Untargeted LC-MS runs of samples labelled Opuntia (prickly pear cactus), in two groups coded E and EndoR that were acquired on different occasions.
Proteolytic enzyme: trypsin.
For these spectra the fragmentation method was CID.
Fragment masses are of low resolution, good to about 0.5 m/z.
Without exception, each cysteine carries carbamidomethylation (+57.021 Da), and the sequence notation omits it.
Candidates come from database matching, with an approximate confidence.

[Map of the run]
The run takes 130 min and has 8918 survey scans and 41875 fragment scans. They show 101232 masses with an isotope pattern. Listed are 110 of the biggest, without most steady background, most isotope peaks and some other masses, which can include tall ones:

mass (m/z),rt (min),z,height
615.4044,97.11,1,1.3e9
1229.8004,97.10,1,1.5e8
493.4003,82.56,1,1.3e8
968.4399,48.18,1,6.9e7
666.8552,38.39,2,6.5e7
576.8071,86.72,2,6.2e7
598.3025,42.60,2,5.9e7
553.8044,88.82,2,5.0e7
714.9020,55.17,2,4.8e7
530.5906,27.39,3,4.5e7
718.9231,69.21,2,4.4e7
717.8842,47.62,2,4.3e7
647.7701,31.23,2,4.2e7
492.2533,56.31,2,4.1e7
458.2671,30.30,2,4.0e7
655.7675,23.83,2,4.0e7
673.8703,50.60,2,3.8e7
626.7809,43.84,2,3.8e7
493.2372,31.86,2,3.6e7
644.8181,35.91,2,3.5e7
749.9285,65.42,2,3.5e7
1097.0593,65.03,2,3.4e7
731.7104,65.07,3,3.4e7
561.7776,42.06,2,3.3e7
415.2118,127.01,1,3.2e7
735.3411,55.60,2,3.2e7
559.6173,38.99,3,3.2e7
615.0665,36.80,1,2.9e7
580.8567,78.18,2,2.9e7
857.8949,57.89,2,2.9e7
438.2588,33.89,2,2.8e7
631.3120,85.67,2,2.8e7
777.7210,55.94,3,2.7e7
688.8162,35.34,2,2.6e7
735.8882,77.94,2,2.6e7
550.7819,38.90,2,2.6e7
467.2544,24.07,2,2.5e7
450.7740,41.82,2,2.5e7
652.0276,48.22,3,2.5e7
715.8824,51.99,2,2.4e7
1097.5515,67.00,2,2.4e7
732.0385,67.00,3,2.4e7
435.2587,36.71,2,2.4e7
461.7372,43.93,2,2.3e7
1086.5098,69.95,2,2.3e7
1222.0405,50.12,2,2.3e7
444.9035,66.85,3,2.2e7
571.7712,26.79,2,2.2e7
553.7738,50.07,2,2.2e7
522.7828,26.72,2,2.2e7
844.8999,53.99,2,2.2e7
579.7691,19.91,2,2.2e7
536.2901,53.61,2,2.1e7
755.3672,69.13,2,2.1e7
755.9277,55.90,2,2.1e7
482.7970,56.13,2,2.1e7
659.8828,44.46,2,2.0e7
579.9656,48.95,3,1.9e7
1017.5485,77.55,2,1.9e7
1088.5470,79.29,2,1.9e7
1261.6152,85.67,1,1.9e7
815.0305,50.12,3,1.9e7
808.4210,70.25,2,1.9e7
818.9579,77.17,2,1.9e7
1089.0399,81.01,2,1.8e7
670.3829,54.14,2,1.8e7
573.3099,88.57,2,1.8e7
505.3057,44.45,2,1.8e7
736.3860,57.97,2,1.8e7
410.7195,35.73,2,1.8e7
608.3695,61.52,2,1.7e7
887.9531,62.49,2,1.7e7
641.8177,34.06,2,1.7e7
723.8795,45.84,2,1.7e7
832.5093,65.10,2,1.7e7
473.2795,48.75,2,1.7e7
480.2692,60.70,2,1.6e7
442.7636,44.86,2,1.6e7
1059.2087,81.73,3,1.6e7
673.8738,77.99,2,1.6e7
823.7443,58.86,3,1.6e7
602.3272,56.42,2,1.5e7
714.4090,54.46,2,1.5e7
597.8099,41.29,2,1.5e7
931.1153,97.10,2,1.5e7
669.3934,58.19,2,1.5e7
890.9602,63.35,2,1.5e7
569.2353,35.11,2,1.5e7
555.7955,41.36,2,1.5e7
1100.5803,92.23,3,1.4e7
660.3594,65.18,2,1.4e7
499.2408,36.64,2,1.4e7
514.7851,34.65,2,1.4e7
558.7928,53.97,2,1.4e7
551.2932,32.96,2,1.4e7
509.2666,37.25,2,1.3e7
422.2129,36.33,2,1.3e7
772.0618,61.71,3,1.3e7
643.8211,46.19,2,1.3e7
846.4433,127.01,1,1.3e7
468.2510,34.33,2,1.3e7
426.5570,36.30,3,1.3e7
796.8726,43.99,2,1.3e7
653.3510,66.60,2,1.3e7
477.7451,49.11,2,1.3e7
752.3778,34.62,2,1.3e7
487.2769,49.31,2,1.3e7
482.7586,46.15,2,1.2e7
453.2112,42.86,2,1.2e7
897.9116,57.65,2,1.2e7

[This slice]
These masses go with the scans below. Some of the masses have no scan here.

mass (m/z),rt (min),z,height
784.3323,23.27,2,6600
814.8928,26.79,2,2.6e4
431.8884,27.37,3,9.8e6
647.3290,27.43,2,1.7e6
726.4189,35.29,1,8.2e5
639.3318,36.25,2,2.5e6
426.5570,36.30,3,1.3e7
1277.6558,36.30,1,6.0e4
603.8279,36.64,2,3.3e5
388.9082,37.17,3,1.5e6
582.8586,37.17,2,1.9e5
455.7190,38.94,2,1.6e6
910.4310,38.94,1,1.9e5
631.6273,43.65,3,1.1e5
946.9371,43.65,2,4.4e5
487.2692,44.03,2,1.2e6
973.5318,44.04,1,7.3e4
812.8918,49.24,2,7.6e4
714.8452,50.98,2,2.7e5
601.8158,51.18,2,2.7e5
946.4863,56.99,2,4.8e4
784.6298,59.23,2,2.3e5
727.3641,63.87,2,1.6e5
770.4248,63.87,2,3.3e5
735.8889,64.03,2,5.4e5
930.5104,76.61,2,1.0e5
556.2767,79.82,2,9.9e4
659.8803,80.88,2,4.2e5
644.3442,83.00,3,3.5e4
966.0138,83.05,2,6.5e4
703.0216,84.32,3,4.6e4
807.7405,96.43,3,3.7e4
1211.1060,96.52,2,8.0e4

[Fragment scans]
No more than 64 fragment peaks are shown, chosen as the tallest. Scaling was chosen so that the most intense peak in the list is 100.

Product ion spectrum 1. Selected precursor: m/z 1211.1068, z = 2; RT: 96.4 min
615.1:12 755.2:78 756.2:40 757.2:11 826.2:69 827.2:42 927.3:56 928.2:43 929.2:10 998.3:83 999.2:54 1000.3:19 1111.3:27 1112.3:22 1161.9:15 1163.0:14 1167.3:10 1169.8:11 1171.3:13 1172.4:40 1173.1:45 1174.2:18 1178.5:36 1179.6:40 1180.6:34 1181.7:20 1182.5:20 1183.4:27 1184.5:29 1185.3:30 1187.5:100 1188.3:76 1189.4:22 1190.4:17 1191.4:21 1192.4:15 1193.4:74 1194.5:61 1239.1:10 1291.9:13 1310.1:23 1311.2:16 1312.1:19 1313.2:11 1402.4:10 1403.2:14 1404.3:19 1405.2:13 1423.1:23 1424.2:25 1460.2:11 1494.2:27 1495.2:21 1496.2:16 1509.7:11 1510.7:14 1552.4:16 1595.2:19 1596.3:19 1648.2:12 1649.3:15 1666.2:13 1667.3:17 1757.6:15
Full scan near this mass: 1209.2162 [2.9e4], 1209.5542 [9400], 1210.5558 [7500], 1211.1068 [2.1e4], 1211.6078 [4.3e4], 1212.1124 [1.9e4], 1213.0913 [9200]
Top hit: ELVDDDEFFEALATAPVEAVIK (90%)
Peak assignments: y10 at 998.3 | y7 at 755.2 | y8 at 826.2 | y9 at 927.3 | y10 iso1 at 999.2 | y9 iso1 at 928.2 | y8 iso1 at 827.2 | y7 iso1 at 756.2 | y11 at 1111.3 | b13 at 1494.2 | b12 iso1 at 1424.2 | b12 at 1423.1 | b11 at 1310.1 | y11 iso1 at 1112.3 | b13 iso1 at 1495.2 | y12 at 1182.5 | b14 at 1595.2 | b14 iso1 at 1596.3 | b11 iso1 at 1311.2 | b10 at 1239.1

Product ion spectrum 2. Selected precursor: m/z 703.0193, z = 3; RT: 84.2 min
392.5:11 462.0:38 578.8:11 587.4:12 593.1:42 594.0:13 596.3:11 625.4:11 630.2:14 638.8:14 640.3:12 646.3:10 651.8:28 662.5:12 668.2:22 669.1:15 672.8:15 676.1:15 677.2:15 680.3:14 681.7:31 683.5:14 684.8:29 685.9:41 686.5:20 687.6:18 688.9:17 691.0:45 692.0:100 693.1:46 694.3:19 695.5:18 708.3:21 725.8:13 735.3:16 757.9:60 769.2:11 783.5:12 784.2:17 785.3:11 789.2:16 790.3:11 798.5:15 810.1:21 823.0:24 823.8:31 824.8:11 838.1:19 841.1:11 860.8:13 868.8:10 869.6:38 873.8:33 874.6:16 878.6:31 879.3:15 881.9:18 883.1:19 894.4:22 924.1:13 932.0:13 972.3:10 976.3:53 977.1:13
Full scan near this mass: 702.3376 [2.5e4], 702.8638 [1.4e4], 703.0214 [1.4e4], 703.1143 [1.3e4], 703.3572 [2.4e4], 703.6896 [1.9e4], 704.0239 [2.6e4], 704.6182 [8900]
Top hit: GVSEDDVDKVEELVMTTLK (95%)
Peak assignments: y6 at 692.0 | b14++ at 757.9 | y17++ at 976.3 | y6 iso1 at 693.1 | y5 at 593.1 | y4 at 462.0 | b16++ at 873.8 | b15++ at 823.8 | b12++ at 651.8 | b13++ at 708.3 | y5 iso1 at 594.0

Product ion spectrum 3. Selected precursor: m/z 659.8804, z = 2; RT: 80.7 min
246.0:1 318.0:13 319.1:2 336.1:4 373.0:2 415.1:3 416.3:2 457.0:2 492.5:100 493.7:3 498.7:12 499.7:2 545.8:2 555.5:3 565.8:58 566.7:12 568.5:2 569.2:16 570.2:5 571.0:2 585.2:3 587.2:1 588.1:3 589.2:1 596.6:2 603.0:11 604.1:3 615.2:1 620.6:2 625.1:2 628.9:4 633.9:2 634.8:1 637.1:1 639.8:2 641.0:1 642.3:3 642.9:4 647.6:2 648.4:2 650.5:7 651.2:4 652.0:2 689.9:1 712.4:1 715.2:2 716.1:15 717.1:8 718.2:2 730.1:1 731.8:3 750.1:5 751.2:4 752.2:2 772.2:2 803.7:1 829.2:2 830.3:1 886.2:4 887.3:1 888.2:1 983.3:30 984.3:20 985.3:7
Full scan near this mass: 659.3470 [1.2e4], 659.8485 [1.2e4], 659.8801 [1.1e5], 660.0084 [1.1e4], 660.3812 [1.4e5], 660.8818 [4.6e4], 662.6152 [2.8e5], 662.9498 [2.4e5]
Top hit: TSFPGLFPLLAR (99%)
Peak assignments: y9++ at 492.5 | y10++ at 565.8 | y9 at 983.3 | y9 iso1 at 984.3 | y5 at 569.2 | y6 at 716.1 | b3-H2O at 318.0 | b6 at 603.0 | y6 iso1 at 717.1 | y5 iso1 at 570.2 | b7 at 750.1 | b3 at 336.1 | y8 at 886.2 | b6 iso1 at 604.1 | b6-H2O at 585.2 | y8 iso1 at 887.3

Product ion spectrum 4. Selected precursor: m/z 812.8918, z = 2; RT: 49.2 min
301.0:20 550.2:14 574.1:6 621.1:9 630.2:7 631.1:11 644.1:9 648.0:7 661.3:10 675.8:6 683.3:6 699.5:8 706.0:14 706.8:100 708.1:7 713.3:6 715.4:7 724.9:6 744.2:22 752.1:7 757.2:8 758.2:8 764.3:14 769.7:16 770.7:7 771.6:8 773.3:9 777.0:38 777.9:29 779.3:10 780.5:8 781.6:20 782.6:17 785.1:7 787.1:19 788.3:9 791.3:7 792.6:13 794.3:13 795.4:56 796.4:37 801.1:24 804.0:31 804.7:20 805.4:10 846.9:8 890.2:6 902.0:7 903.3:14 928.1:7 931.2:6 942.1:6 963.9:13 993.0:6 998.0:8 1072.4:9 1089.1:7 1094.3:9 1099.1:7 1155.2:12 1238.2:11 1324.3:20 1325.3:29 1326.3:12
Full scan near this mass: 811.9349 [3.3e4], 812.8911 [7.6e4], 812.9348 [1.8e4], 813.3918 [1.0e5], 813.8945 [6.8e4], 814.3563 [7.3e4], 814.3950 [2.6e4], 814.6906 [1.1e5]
Top hit: HYSSGPAELFFNQK (90%)
Peak assignments: precursor-H2O++ at 804.0 | y13++ at 744.2 | b2 at 301.0 | y6-NH3 at 779.3 | y5 at 683.3

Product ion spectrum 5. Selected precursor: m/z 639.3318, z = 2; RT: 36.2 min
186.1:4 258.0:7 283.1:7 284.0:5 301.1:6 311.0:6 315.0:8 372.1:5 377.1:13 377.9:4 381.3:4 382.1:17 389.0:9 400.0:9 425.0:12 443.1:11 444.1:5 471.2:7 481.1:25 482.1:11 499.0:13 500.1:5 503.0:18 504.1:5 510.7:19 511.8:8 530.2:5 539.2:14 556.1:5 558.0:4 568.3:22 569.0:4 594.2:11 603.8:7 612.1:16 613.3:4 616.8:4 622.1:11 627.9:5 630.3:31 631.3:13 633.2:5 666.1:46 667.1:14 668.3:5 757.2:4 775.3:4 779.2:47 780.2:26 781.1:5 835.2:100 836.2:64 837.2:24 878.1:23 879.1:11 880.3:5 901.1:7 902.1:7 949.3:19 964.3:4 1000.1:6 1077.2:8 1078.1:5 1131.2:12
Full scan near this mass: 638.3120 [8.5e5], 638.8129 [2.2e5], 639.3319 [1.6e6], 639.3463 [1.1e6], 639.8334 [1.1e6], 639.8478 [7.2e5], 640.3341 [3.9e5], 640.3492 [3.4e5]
Top hit: AADGKPFVDVMK (99%)
Peak assignments: y7 at 835.2 | y7 iso1 at 836.2 | precursor-H2O++ at 630.3 | y10++ at 568.3 | y9++ at 510.7 | y3 at 377.1 | b11 at 1131.2 | b5-H2O at 425.0 | b5 at 443.1 | b4 at 315.0 | y11++ at 603.8 | b9 at 901.1 | b3 at 258.0 | y3 iso1 at 377.9

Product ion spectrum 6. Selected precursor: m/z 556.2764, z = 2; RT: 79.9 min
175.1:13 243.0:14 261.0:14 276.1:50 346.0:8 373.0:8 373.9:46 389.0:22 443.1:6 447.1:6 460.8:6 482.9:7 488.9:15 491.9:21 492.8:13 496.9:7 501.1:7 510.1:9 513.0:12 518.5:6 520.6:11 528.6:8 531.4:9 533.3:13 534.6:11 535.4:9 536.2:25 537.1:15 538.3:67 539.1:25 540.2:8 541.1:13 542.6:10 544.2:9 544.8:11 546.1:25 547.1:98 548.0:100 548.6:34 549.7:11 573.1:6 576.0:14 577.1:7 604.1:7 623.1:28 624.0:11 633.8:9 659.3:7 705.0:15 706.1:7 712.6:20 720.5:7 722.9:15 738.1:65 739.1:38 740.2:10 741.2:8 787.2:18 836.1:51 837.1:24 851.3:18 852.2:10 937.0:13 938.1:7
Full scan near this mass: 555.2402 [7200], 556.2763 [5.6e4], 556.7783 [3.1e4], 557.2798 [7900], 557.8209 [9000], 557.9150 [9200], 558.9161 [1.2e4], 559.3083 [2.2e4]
Top hit: [Acetyl]-SMIDSFLTR (99%)
Peak assignments: precursor-H2O++ at 547.1 | y6 at 738.1 | b7 at 836.1 | y2 at 276.1 | b3 at 373.9 | y6 iso1 at 739.1 | y5 at 623.1 | y4 at 536.2 | b7 iso1 at 837.1 | y3 at 389.0 | y7 at 851.3 | b4 at 488.9 | b6-H2O at 705.0 | b6 at 722.9 | b5 at 576.0 | b2-H2O at 243.0 | b2 at 261.0 | y1 at 175.1 | y5 iso1 at 624.0 | y7 iso1 at 852.2 | a3 at 346.0 | b6-H2O iso1 at 706.1 | b5 iso1 at 577.1

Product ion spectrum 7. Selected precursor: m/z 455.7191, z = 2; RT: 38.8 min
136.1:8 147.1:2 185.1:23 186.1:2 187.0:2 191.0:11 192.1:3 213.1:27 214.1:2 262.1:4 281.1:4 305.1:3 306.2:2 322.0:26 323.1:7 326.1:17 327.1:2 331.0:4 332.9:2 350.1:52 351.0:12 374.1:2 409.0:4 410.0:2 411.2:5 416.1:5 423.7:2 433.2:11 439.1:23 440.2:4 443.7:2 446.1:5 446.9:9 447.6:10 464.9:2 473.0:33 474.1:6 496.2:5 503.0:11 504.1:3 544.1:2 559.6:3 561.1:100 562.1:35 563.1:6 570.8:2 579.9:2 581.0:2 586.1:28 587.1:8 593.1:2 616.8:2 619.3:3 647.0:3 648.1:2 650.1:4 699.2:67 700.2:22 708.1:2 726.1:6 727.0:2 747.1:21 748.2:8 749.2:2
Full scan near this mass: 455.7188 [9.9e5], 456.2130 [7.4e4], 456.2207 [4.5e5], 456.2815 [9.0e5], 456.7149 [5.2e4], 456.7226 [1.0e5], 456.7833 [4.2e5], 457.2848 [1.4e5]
Top hit: YWDDLAK (90%)
Peak assignments: y5 at 561.1 | b2 at 350.1 | y5 iso1 at 562.1 | a2 at 322.0 | y6 at 747.1 | b2 iso1 at 351.0 | y6 iso1 at 748.2 | y4 at 446.1 | y3 at 331.0 | y5++ at 281.1 | y1 at 147.1

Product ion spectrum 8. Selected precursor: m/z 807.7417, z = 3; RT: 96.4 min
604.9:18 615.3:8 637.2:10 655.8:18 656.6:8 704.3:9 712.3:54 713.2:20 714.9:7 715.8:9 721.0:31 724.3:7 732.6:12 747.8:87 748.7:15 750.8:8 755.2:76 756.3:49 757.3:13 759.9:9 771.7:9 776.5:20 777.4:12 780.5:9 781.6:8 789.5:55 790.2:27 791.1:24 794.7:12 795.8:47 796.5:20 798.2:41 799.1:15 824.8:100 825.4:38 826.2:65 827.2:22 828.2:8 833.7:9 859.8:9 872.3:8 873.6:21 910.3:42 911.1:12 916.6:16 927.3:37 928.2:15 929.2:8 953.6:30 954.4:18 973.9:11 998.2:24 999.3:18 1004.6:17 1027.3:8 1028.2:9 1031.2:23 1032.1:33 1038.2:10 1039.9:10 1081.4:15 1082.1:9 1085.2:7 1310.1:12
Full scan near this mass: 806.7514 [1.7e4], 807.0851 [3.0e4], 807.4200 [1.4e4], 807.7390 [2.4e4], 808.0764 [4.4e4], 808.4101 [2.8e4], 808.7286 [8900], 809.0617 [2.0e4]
Same neutral mass as scan 1, in a different charge state and at about the same time. Shared peaks include scan 1's b11, y7, y8, y9 and y10.
Top hit: ELVDDDEFFEALATAPVEAVIK (90%)
Peak assignments: b15-H2O++ at 824.8 | b13++ at 747.8 | y7 at 755.2 | y8 at 826.2 | b12++ at 712.3 | y7 iso1 at 756.3 | b14++ at 798.2 | y9 at 927.3 | b19++ at 1032.1 | y10 at 998.2 | y8 iso1 at 827.2 | y10 iso1 at 999.3 | b11++ at 655.8 | y9 iso1 at 928.2 | b11 at 1310.1 | b15++ at 833.7

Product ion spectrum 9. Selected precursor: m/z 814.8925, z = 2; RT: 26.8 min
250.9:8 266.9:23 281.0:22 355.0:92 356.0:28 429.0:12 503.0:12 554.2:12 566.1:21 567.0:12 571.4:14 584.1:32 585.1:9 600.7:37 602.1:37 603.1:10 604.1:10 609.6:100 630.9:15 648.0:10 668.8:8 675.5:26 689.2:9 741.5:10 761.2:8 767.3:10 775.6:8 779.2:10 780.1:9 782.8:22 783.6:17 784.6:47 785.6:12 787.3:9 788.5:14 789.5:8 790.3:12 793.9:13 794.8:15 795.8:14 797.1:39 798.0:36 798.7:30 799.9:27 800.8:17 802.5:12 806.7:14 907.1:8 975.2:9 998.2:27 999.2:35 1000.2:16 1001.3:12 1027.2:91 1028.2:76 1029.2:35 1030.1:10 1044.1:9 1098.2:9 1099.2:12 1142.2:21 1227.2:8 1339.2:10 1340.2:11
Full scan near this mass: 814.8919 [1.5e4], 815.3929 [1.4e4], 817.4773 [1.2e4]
Top hit: STAAAEAPPENSIQDK (55%); else none of these (45%)
Peak assignments: y9 at 1027.2 | y9 iso1 at 1028.2 | b7 at 602.1 | b7-H2O at 584.1 | b7 iso1 at 603.1 | b7-H2O iso1 at 585.1

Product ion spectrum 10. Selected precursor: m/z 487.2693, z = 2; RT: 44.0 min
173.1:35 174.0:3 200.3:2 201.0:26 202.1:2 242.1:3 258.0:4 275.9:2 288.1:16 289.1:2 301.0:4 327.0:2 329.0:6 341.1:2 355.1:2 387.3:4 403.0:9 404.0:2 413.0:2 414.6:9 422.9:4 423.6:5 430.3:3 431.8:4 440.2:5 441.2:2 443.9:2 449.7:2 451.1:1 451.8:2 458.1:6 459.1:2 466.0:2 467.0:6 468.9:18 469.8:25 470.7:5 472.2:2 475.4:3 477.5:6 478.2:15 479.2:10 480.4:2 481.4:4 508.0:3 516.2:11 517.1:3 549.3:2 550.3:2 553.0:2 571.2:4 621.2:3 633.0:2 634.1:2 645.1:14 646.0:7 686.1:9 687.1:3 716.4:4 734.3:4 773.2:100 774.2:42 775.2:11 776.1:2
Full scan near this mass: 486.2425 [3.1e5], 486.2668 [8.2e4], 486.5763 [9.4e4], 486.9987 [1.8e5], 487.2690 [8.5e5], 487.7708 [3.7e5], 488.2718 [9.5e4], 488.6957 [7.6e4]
Top hit: SIGAELDLR (99%)
Peak assignments: y7 at 773.2 | y7 iso1 at 774.2 | a2 at 173.1 | b2 at 201.0 | y2 at 288.1 | precursor-H2O++ at 478.2 | y5 at 645.1 | y4 at 516.2 | y3 at 403.0 | b7 at 686.1 | y5 iso1 at 646.0 | b5 at 458.1 | b4 at 329.0 | b3 at 258.0 | a4 at 301.0 | b6 at 571.2 | b7 iso1 at 687.1 | y4 iso1 at 517.1 | b5 iso1 at 459.1 | y3 iso1 at 404.0

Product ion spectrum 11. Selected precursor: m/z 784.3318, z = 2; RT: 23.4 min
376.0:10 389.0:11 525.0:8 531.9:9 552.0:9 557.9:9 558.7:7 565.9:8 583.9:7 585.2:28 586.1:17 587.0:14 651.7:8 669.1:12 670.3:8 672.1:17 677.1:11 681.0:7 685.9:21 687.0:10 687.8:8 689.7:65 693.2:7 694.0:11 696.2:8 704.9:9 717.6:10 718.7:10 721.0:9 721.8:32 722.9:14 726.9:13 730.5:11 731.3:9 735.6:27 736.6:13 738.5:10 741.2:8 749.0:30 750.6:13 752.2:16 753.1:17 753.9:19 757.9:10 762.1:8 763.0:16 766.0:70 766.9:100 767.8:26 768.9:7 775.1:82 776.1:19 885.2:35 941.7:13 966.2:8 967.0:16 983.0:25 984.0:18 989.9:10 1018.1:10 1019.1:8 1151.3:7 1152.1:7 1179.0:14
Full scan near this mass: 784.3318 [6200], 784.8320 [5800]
Top hit: [Acetyl]-M[Oxidation]EGSSGSSDSPVNQK (99%)
Peak assignments: precursor-H2O++ at 775.1 | y14++ at 689.7 | y5 at 585.2 | b10 at 983.0 | b10 iso1 at 984.0 | y6 at 672.1 | b8-H2O at 763.0 | b7 at 694.0 | y3 at 389.0 | b3 at 376.0 | y10 at 1018.1 | b5-H2O at 531.9 | y10 iso1 at 1019.1 | a12 at 1151.3

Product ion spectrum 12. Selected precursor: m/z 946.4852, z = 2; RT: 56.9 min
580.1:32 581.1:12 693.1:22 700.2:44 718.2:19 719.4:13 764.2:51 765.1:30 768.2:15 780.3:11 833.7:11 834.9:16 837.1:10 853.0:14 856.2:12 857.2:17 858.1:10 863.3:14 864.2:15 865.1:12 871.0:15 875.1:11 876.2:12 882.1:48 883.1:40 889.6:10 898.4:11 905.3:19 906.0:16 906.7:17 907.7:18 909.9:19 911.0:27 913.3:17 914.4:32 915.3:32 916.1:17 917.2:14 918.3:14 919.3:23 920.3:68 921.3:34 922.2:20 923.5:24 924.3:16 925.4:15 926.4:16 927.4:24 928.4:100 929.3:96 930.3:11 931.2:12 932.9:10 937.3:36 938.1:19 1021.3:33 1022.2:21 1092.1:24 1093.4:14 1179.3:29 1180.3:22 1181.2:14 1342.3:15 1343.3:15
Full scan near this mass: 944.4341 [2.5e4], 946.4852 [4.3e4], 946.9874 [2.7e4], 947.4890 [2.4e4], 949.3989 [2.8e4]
Top hit: FSITTYSATGVAITSSGTK (99%)
Peak assignments: y10 at 920.3 | y8 at 764.2 | precursor-H2O++ at 937.3 | y10 iso1 at 921.3 | y11 at 1021.3 | y6 at 580.1 | y8 iso1 at 765.1 | y13 at 1179.3 | y13 iso1 at 1180.3 | y7 at 693.1 | y11 iso1 at 1022.2 | b8 at 871.0 | y14 at 1342.3 | y14 iso1 at 1343.3 | y9 at 863.3 | y6 iso1 at 581.1

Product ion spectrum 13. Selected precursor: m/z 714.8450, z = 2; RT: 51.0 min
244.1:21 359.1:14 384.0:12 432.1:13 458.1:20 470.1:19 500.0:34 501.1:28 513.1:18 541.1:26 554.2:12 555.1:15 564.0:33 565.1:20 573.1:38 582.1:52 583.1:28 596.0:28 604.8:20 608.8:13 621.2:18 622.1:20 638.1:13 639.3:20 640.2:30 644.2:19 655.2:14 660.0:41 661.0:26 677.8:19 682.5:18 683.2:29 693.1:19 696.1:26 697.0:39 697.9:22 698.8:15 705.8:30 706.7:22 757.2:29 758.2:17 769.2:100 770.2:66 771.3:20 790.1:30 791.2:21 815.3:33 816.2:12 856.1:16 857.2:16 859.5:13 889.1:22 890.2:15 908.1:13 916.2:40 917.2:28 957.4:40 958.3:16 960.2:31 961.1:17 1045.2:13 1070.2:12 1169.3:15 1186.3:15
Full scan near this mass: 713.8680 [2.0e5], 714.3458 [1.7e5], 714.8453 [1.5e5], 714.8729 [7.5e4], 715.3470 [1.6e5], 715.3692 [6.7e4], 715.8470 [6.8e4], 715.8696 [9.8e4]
Top hit: YGYEM[Oxidation]PVDVLAR (99%)
Peak assignments: y7 at 769.2 | b5 at 660.0 | y8 at 916.2 | y5 at 573.1 | precursor-H2O++ at 705.8 | b6 at 757.2 | y8 iso1 at 917.2 | y10++ at 604.8 | y4 at 458.1 | b4 at 513.1 | b6 iso1 at 758.2 | b7 at 856.1 | y5-H2O at 555.1 | y6-NH3 at 655.2 | y3 at 359.1 | y9 at 1045.2 | b9 at 1070.2 | b3 at 384.0

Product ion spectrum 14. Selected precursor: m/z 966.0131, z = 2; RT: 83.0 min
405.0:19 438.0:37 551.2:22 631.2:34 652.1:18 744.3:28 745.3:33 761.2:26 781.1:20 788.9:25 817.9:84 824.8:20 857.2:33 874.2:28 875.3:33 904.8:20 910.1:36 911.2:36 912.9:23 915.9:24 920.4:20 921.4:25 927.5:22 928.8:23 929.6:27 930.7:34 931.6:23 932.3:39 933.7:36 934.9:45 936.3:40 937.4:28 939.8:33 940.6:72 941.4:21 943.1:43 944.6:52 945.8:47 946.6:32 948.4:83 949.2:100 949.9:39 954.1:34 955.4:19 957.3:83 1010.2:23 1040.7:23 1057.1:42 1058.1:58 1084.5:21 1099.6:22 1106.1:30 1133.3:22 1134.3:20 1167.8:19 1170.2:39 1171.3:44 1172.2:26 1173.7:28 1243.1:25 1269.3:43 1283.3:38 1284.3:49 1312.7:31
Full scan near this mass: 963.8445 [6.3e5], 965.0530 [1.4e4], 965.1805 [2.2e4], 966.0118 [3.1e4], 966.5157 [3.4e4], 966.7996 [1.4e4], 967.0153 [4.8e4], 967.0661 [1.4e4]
Top hit: QYLSGVILFEETLYQK (99%)
Peak assignments: y8 at 1057.1 | y9 at 1170.2 | y10 at 1283.3 | y3 at 438.0 | y7 at 910.1 | b8 at 874.2 | b7 at 761.2 | y4 at 551.2 | b10-NH3 at 1133.3 | y6 at 781.1 | b10-NH3 iso1 at 1134.3 | b3 at 405.0 | y5 at 652.1

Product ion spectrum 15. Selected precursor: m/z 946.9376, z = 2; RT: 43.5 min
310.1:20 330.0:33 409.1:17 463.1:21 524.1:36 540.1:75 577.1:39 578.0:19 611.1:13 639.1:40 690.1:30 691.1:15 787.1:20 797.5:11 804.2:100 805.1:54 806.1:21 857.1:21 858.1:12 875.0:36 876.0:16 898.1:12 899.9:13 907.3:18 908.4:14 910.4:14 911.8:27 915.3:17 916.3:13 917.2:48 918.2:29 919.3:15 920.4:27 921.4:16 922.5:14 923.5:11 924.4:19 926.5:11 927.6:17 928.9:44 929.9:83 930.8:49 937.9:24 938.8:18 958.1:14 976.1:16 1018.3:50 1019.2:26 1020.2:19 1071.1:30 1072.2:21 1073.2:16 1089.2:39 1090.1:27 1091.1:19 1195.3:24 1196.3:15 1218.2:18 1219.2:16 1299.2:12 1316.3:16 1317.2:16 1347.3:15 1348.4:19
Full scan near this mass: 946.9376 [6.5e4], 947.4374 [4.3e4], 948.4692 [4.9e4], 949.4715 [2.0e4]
Top hit: SGGQSEEEATLNLNAMNK (99%)
Peak assignments: y7 at 804.2 | y7 iso1 at 805.1 | y9 at 1018.3 | y8 at 917.2 | b11 or y10 at 1089.2 | y5 at 577.1 | b9 at 875.0 | b4 at 330.0 | y6 at 690.1 | y8 iso1 at 918.2 | y9 iso1 at 1019.2 | precursor-H2O++ at 937.9 | b9-H2O at 857.1 | y4 at 463.1 | b8-NH3 or y7-NH3 at 787.1 | y5 iso1 at 578.0 | y11 at 1218.2 | y11 iso1 at 1219.2 | b13 iso1 at 1317.2 | b13 at 1316.3 | b9 iso1 at 876.0 | b10 at 976.1 | y12 at 1347.3 | y6 iso1 at 691.1 | b10-H2O at 958.1 | b13-NH3 at 1299.2

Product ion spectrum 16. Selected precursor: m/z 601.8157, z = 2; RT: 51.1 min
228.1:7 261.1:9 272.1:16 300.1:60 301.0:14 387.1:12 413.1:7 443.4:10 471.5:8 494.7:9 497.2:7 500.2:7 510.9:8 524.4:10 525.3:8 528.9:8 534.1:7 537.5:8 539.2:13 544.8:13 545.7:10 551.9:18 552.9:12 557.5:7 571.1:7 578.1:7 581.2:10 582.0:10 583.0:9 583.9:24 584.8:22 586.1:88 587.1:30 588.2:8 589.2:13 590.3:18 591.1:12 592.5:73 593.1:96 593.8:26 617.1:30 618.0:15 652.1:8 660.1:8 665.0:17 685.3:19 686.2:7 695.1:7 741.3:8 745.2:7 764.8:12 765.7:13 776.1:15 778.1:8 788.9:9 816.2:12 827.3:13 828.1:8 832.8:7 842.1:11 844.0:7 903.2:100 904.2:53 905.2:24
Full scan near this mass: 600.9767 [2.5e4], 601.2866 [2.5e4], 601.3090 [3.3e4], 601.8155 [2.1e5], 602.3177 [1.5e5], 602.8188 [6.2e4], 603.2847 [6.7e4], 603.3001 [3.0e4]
Top hit: IWSMVPQDVK (99%)
Peak assignments: y8 at 903.2 | precursor-H2O++ at 593.1 | y5 at 586.1 | b2 at 300.1 | y8 iso1 at 904.2 | y5 iso1 at 587.1 | b5 at 617.1 | y6 at 685.3 | a2 at 272.1 | b5 iso1 at 618.0 | b3 at 387.1 | y7 at 816.2 | b7 at 842.1 | b4-H2O at 500.2 | y2-H2O at 228.1

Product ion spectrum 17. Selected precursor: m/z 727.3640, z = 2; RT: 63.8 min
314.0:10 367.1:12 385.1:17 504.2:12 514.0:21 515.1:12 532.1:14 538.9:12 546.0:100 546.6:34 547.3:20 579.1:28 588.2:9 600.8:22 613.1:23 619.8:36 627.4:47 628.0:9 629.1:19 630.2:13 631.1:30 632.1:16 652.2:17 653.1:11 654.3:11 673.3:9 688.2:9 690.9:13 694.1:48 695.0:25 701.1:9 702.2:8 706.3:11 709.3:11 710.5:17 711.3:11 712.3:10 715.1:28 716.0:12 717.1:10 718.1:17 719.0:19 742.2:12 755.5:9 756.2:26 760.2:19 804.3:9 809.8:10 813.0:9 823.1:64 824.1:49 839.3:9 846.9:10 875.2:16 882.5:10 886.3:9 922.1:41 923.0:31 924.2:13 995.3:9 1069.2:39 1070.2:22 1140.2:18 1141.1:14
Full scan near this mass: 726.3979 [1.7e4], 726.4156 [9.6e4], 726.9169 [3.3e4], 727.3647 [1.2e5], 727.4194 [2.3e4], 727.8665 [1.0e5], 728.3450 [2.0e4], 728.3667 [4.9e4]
Top hit: TVIAFVEDPDGYK (90%)
Peak assignments: y7 at 823.1 | y6 at 694.1 | y11++ at 627.4 | y8 at 922.1 | y9 at 1069.2 | y8 iso1 at 923.0 | b6 at 631.1 | y5 at 579.1 | y6 iso1 at 695.0 | b6-H2O at 613.1 | y9 iso1 at 1070.2 | b5-H2O at 514.0 | b7 at 760.2 | y10 at 1140.2 | b4 at 385.1 | precursor-H2O++ at 718.1 | b8 at 875.2 | b6 iso1 at 632.1 | b5 at 532.1 | y10 iso1 at 1141.1 | b7-H2O at 742.2 | y3 or b4-H2O at 367.1 | b3 at 314.0

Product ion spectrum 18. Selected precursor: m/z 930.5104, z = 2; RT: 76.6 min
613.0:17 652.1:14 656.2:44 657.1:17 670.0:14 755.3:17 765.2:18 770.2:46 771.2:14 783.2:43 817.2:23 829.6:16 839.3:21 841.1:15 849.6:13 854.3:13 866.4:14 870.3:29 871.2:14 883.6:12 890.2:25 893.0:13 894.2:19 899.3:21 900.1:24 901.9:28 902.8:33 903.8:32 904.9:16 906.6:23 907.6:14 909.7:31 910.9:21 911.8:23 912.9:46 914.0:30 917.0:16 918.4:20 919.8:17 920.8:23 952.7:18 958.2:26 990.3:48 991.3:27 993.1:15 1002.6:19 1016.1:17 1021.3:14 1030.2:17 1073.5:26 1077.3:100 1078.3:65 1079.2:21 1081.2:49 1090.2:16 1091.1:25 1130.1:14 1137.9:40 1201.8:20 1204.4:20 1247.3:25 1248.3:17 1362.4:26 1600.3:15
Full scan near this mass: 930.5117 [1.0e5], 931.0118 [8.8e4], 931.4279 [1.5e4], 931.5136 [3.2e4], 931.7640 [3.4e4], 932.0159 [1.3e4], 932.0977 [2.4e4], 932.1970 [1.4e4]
Top hit: LLSALDGISGYNPEGLLK (99%)
Peak assignments: y10 at 1077.3 | y10 iso1 at 1078.3 | y9 at 990.3 | y7 at 770.2 | y6 at 656.2 | b8 at 783.2 | b9 at 870.3 | y9 iso1 at 991.3 | y13 at 1362.4 | y12 at 1247.3 | y16++ at 817.2 | a10 at 899.3 | b12 at 1204.4 | b8-H2O at 765.2 | a8 at 755.3 | b6 at 613.0 | y6 iso1 at 657.1 | y12 iso1 at 1248.3 | b11 at 1090.2 | b9 iso1 at 871.2 | b7 at 670.0 | y7 iso1 at 771.2 | b7-H2O at 652.1

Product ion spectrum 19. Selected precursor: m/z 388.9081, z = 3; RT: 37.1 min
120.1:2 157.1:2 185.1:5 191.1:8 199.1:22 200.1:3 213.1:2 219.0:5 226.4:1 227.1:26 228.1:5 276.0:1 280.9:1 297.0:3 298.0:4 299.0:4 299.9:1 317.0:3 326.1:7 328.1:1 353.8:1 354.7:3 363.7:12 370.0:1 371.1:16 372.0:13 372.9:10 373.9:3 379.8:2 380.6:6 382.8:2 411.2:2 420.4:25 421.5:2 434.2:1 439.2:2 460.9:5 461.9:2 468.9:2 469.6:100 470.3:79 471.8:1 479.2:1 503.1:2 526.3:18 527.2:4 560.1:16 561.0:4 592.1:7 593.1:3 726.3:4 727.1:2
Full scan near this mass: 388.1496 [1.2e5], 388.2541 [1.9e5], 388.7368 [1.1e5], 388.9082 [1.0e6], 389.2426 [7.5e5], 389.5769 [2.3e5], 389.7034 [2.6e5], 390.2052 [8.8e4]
Top hit: ILVIGGTGHLGK (99%)
Peak assignments: y10++ at 469.6 | b2 at 227.1 | y9++ at 420.4 | a2 at 199.1 | y11++ at 526.3 | y8++ at 363.7 | b3 at 326.1 | y8 at 726.3 | y3 at 317.0 | y8 iso1 at 727.1

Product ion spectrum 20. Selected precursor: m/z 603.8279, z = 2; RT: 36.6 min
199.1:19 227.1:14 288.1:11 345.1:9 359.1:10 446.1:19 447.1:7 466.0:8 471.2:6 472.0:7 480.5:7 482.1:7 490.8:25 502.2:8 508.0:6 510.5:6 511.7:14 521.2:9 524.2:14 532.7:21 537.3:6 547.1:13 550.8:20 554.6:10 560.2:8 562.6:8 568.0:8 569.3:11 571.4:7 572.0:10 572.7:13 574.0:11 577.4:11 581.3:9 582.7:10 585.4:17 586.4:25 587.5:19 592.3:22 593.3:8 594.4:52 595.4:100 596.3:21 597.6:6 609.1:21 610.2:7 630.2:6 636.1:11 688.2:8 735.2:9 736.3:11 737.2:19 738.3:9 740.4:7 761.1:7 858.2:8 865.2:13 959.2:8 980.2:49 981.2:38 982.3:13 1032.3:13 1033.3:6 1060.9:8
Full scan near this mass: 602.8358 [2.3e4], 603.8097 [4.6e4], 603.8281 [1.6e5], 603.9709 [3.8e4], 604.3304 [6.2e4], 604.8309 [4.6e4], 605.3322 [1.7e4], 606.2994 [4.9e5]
Top hit: LIDQQYSAIR (99%)
Peak assignments: precursor-H2O++ at 594.4 | y8 at 980.2 | y8 iso1 at 981.2 | y8++ at 490.8 | y5 at 609.1 | a2 at 199.1 | y4 at 446.1 | y6 at 737.2 | b2 at 227.1 | y9++ at 547.1 | b9 at 1032.3 | y7 at 865.2 | y2 at 288.1 | y3 at 359.1 | y6 iso1 at 738.3 | y5 iso1 at 610.2 | b6 at 761.1 | y4 iso1 at 447.1 | b9 iso1 at 1033.3

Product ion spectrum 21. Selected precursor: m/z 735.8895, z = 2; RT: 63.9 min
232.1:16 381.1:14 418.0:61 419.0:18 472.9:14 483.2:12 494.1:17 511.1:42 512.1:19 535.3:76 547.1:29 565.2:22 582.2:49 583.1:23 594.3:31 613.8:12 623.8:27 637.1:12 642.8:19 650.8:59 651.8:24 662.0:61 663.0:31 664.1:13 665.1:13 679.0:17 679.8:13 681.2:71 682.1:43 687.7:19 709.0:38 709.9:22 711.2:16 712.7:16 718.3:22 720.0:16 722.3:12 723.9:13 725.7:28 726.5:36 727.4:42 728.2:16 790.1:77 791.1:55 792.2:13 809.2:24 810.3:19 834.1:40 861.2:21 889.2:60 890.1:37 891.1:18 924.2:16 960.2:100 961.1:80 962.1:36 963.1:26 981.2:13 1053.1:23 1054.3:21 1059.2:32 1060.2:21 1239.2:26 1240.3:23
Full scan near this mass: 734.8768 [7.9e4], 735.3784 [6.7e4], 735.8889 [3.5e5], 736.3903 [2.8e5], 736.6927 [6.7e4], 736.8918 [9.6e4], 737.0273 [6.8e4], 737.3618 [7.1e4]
Top hit: GILQVAVQDEWGR (99%)
Peak assignments: y8 at 960.2 | y6 at 790.1 | b7 at 681.2 | y5 at 662.0 | y3 at 418.0 | y7 at 889.2 | y11++ at 650.8 | b6 at 582.2 | b5 at 511.1 | y7 iso1 at 890.1 | precursor-H2O++ at 726.5 | y9 at 1059.2 | y5 iso1 at 663.0 | y10++ at 594.3 | y4 at 547.1 | b8 at 809.2 | b6 iso1 at 583.1 | b6-NH3 at 565.2 | y9 iso1 at 1060.2 | b5 iso1 at 512.1 | y3 iso1 at 419.0 | b5-NH3 at 494.1 | b9 at 924.2 | a5 at 483.2

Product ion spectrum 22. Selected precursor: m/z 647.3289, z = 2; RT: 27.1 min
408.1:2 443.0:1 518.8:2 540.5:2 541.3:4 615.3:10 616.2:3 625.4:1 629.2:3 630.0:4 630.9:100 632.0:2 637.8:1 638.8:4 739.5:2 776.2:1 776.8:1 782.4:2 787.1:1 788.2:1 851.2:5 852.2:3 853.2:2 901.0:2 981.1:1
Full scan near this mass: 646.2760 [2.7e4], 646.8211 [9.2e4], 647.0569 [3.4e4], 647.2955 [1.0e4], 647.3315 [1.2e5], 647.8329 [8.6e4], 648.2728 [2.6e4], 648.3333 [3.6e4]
Top hit: AADGKPFVDVM[Oxidation]K (90%)
Peak assignments: y7 at 851.2 | y7 iso1 at 852.2

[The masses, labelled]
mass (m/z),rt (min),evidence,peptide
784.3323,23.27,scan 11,[Acetyl]-M[Oxidation]EGSSGSSDSPVNQK
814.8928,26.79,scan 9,STAAAEAPPENSIQDK (uncertain)
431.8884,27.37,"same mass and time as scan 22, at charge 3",AADGKPFVDVM[Oxidation]K
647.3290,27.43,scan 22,AADGKPFVDVM[Oxidation]K
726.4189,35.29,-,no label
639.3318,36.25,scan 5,AADGKPFVDVMK
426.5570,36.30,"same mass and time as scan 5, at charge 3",AADGKPFVDVMK
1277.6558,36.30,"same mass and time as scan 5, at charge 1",AADGKPFVDVMK
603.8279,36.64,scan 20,LIDQQYSAIR
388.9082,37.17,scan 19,ILVIGGTGHLGK
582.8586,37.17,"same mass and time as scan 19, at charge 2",ILVIGGTGHLGK
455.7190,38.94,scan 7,YWDDLAK
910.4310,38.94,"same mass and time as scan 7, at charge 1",YWDDLAK
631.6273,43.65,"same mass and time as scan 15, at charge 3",SGGQSEEEATLNLNAMNK
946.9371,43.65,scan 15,SGGQSEEEATLNLNAMNK
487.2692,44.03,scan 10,SIGAELDLR
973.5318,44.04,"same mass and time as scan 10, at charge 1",SIGAELDLR
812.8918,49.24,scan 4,HYSSGPAELFFNQK
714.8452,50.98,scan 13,YGYEM[Oxidation]PVDVLAR
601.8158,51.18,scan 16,IWSMVPQDVK
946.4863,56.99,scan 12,FSITTYSATGVAITSSGTK
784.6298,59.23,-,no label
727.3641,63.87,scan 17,TVIAFVEDPDGYK
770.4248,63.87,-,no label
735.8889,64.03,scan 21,GILQVAVQDEWGR
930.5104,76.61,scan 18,LLSALDGISGYNPEGLLK
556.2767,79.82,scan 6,[Acetyl]-SMIDSFLTR
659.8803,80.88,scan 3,TSFPGLFPLLAR
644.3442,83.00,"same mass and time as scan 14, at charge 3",QYLSGVILFEETLYQK
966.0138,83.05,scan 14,QYLSGVILFEETLYQK
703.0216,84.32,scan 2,GVSEDDVDKVEELVMTTLK
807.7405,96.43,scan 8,ELVDDDEFFEALATAPVEAVIK
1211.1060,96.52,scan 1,ELVDDDEFFEALATAPVEAVIK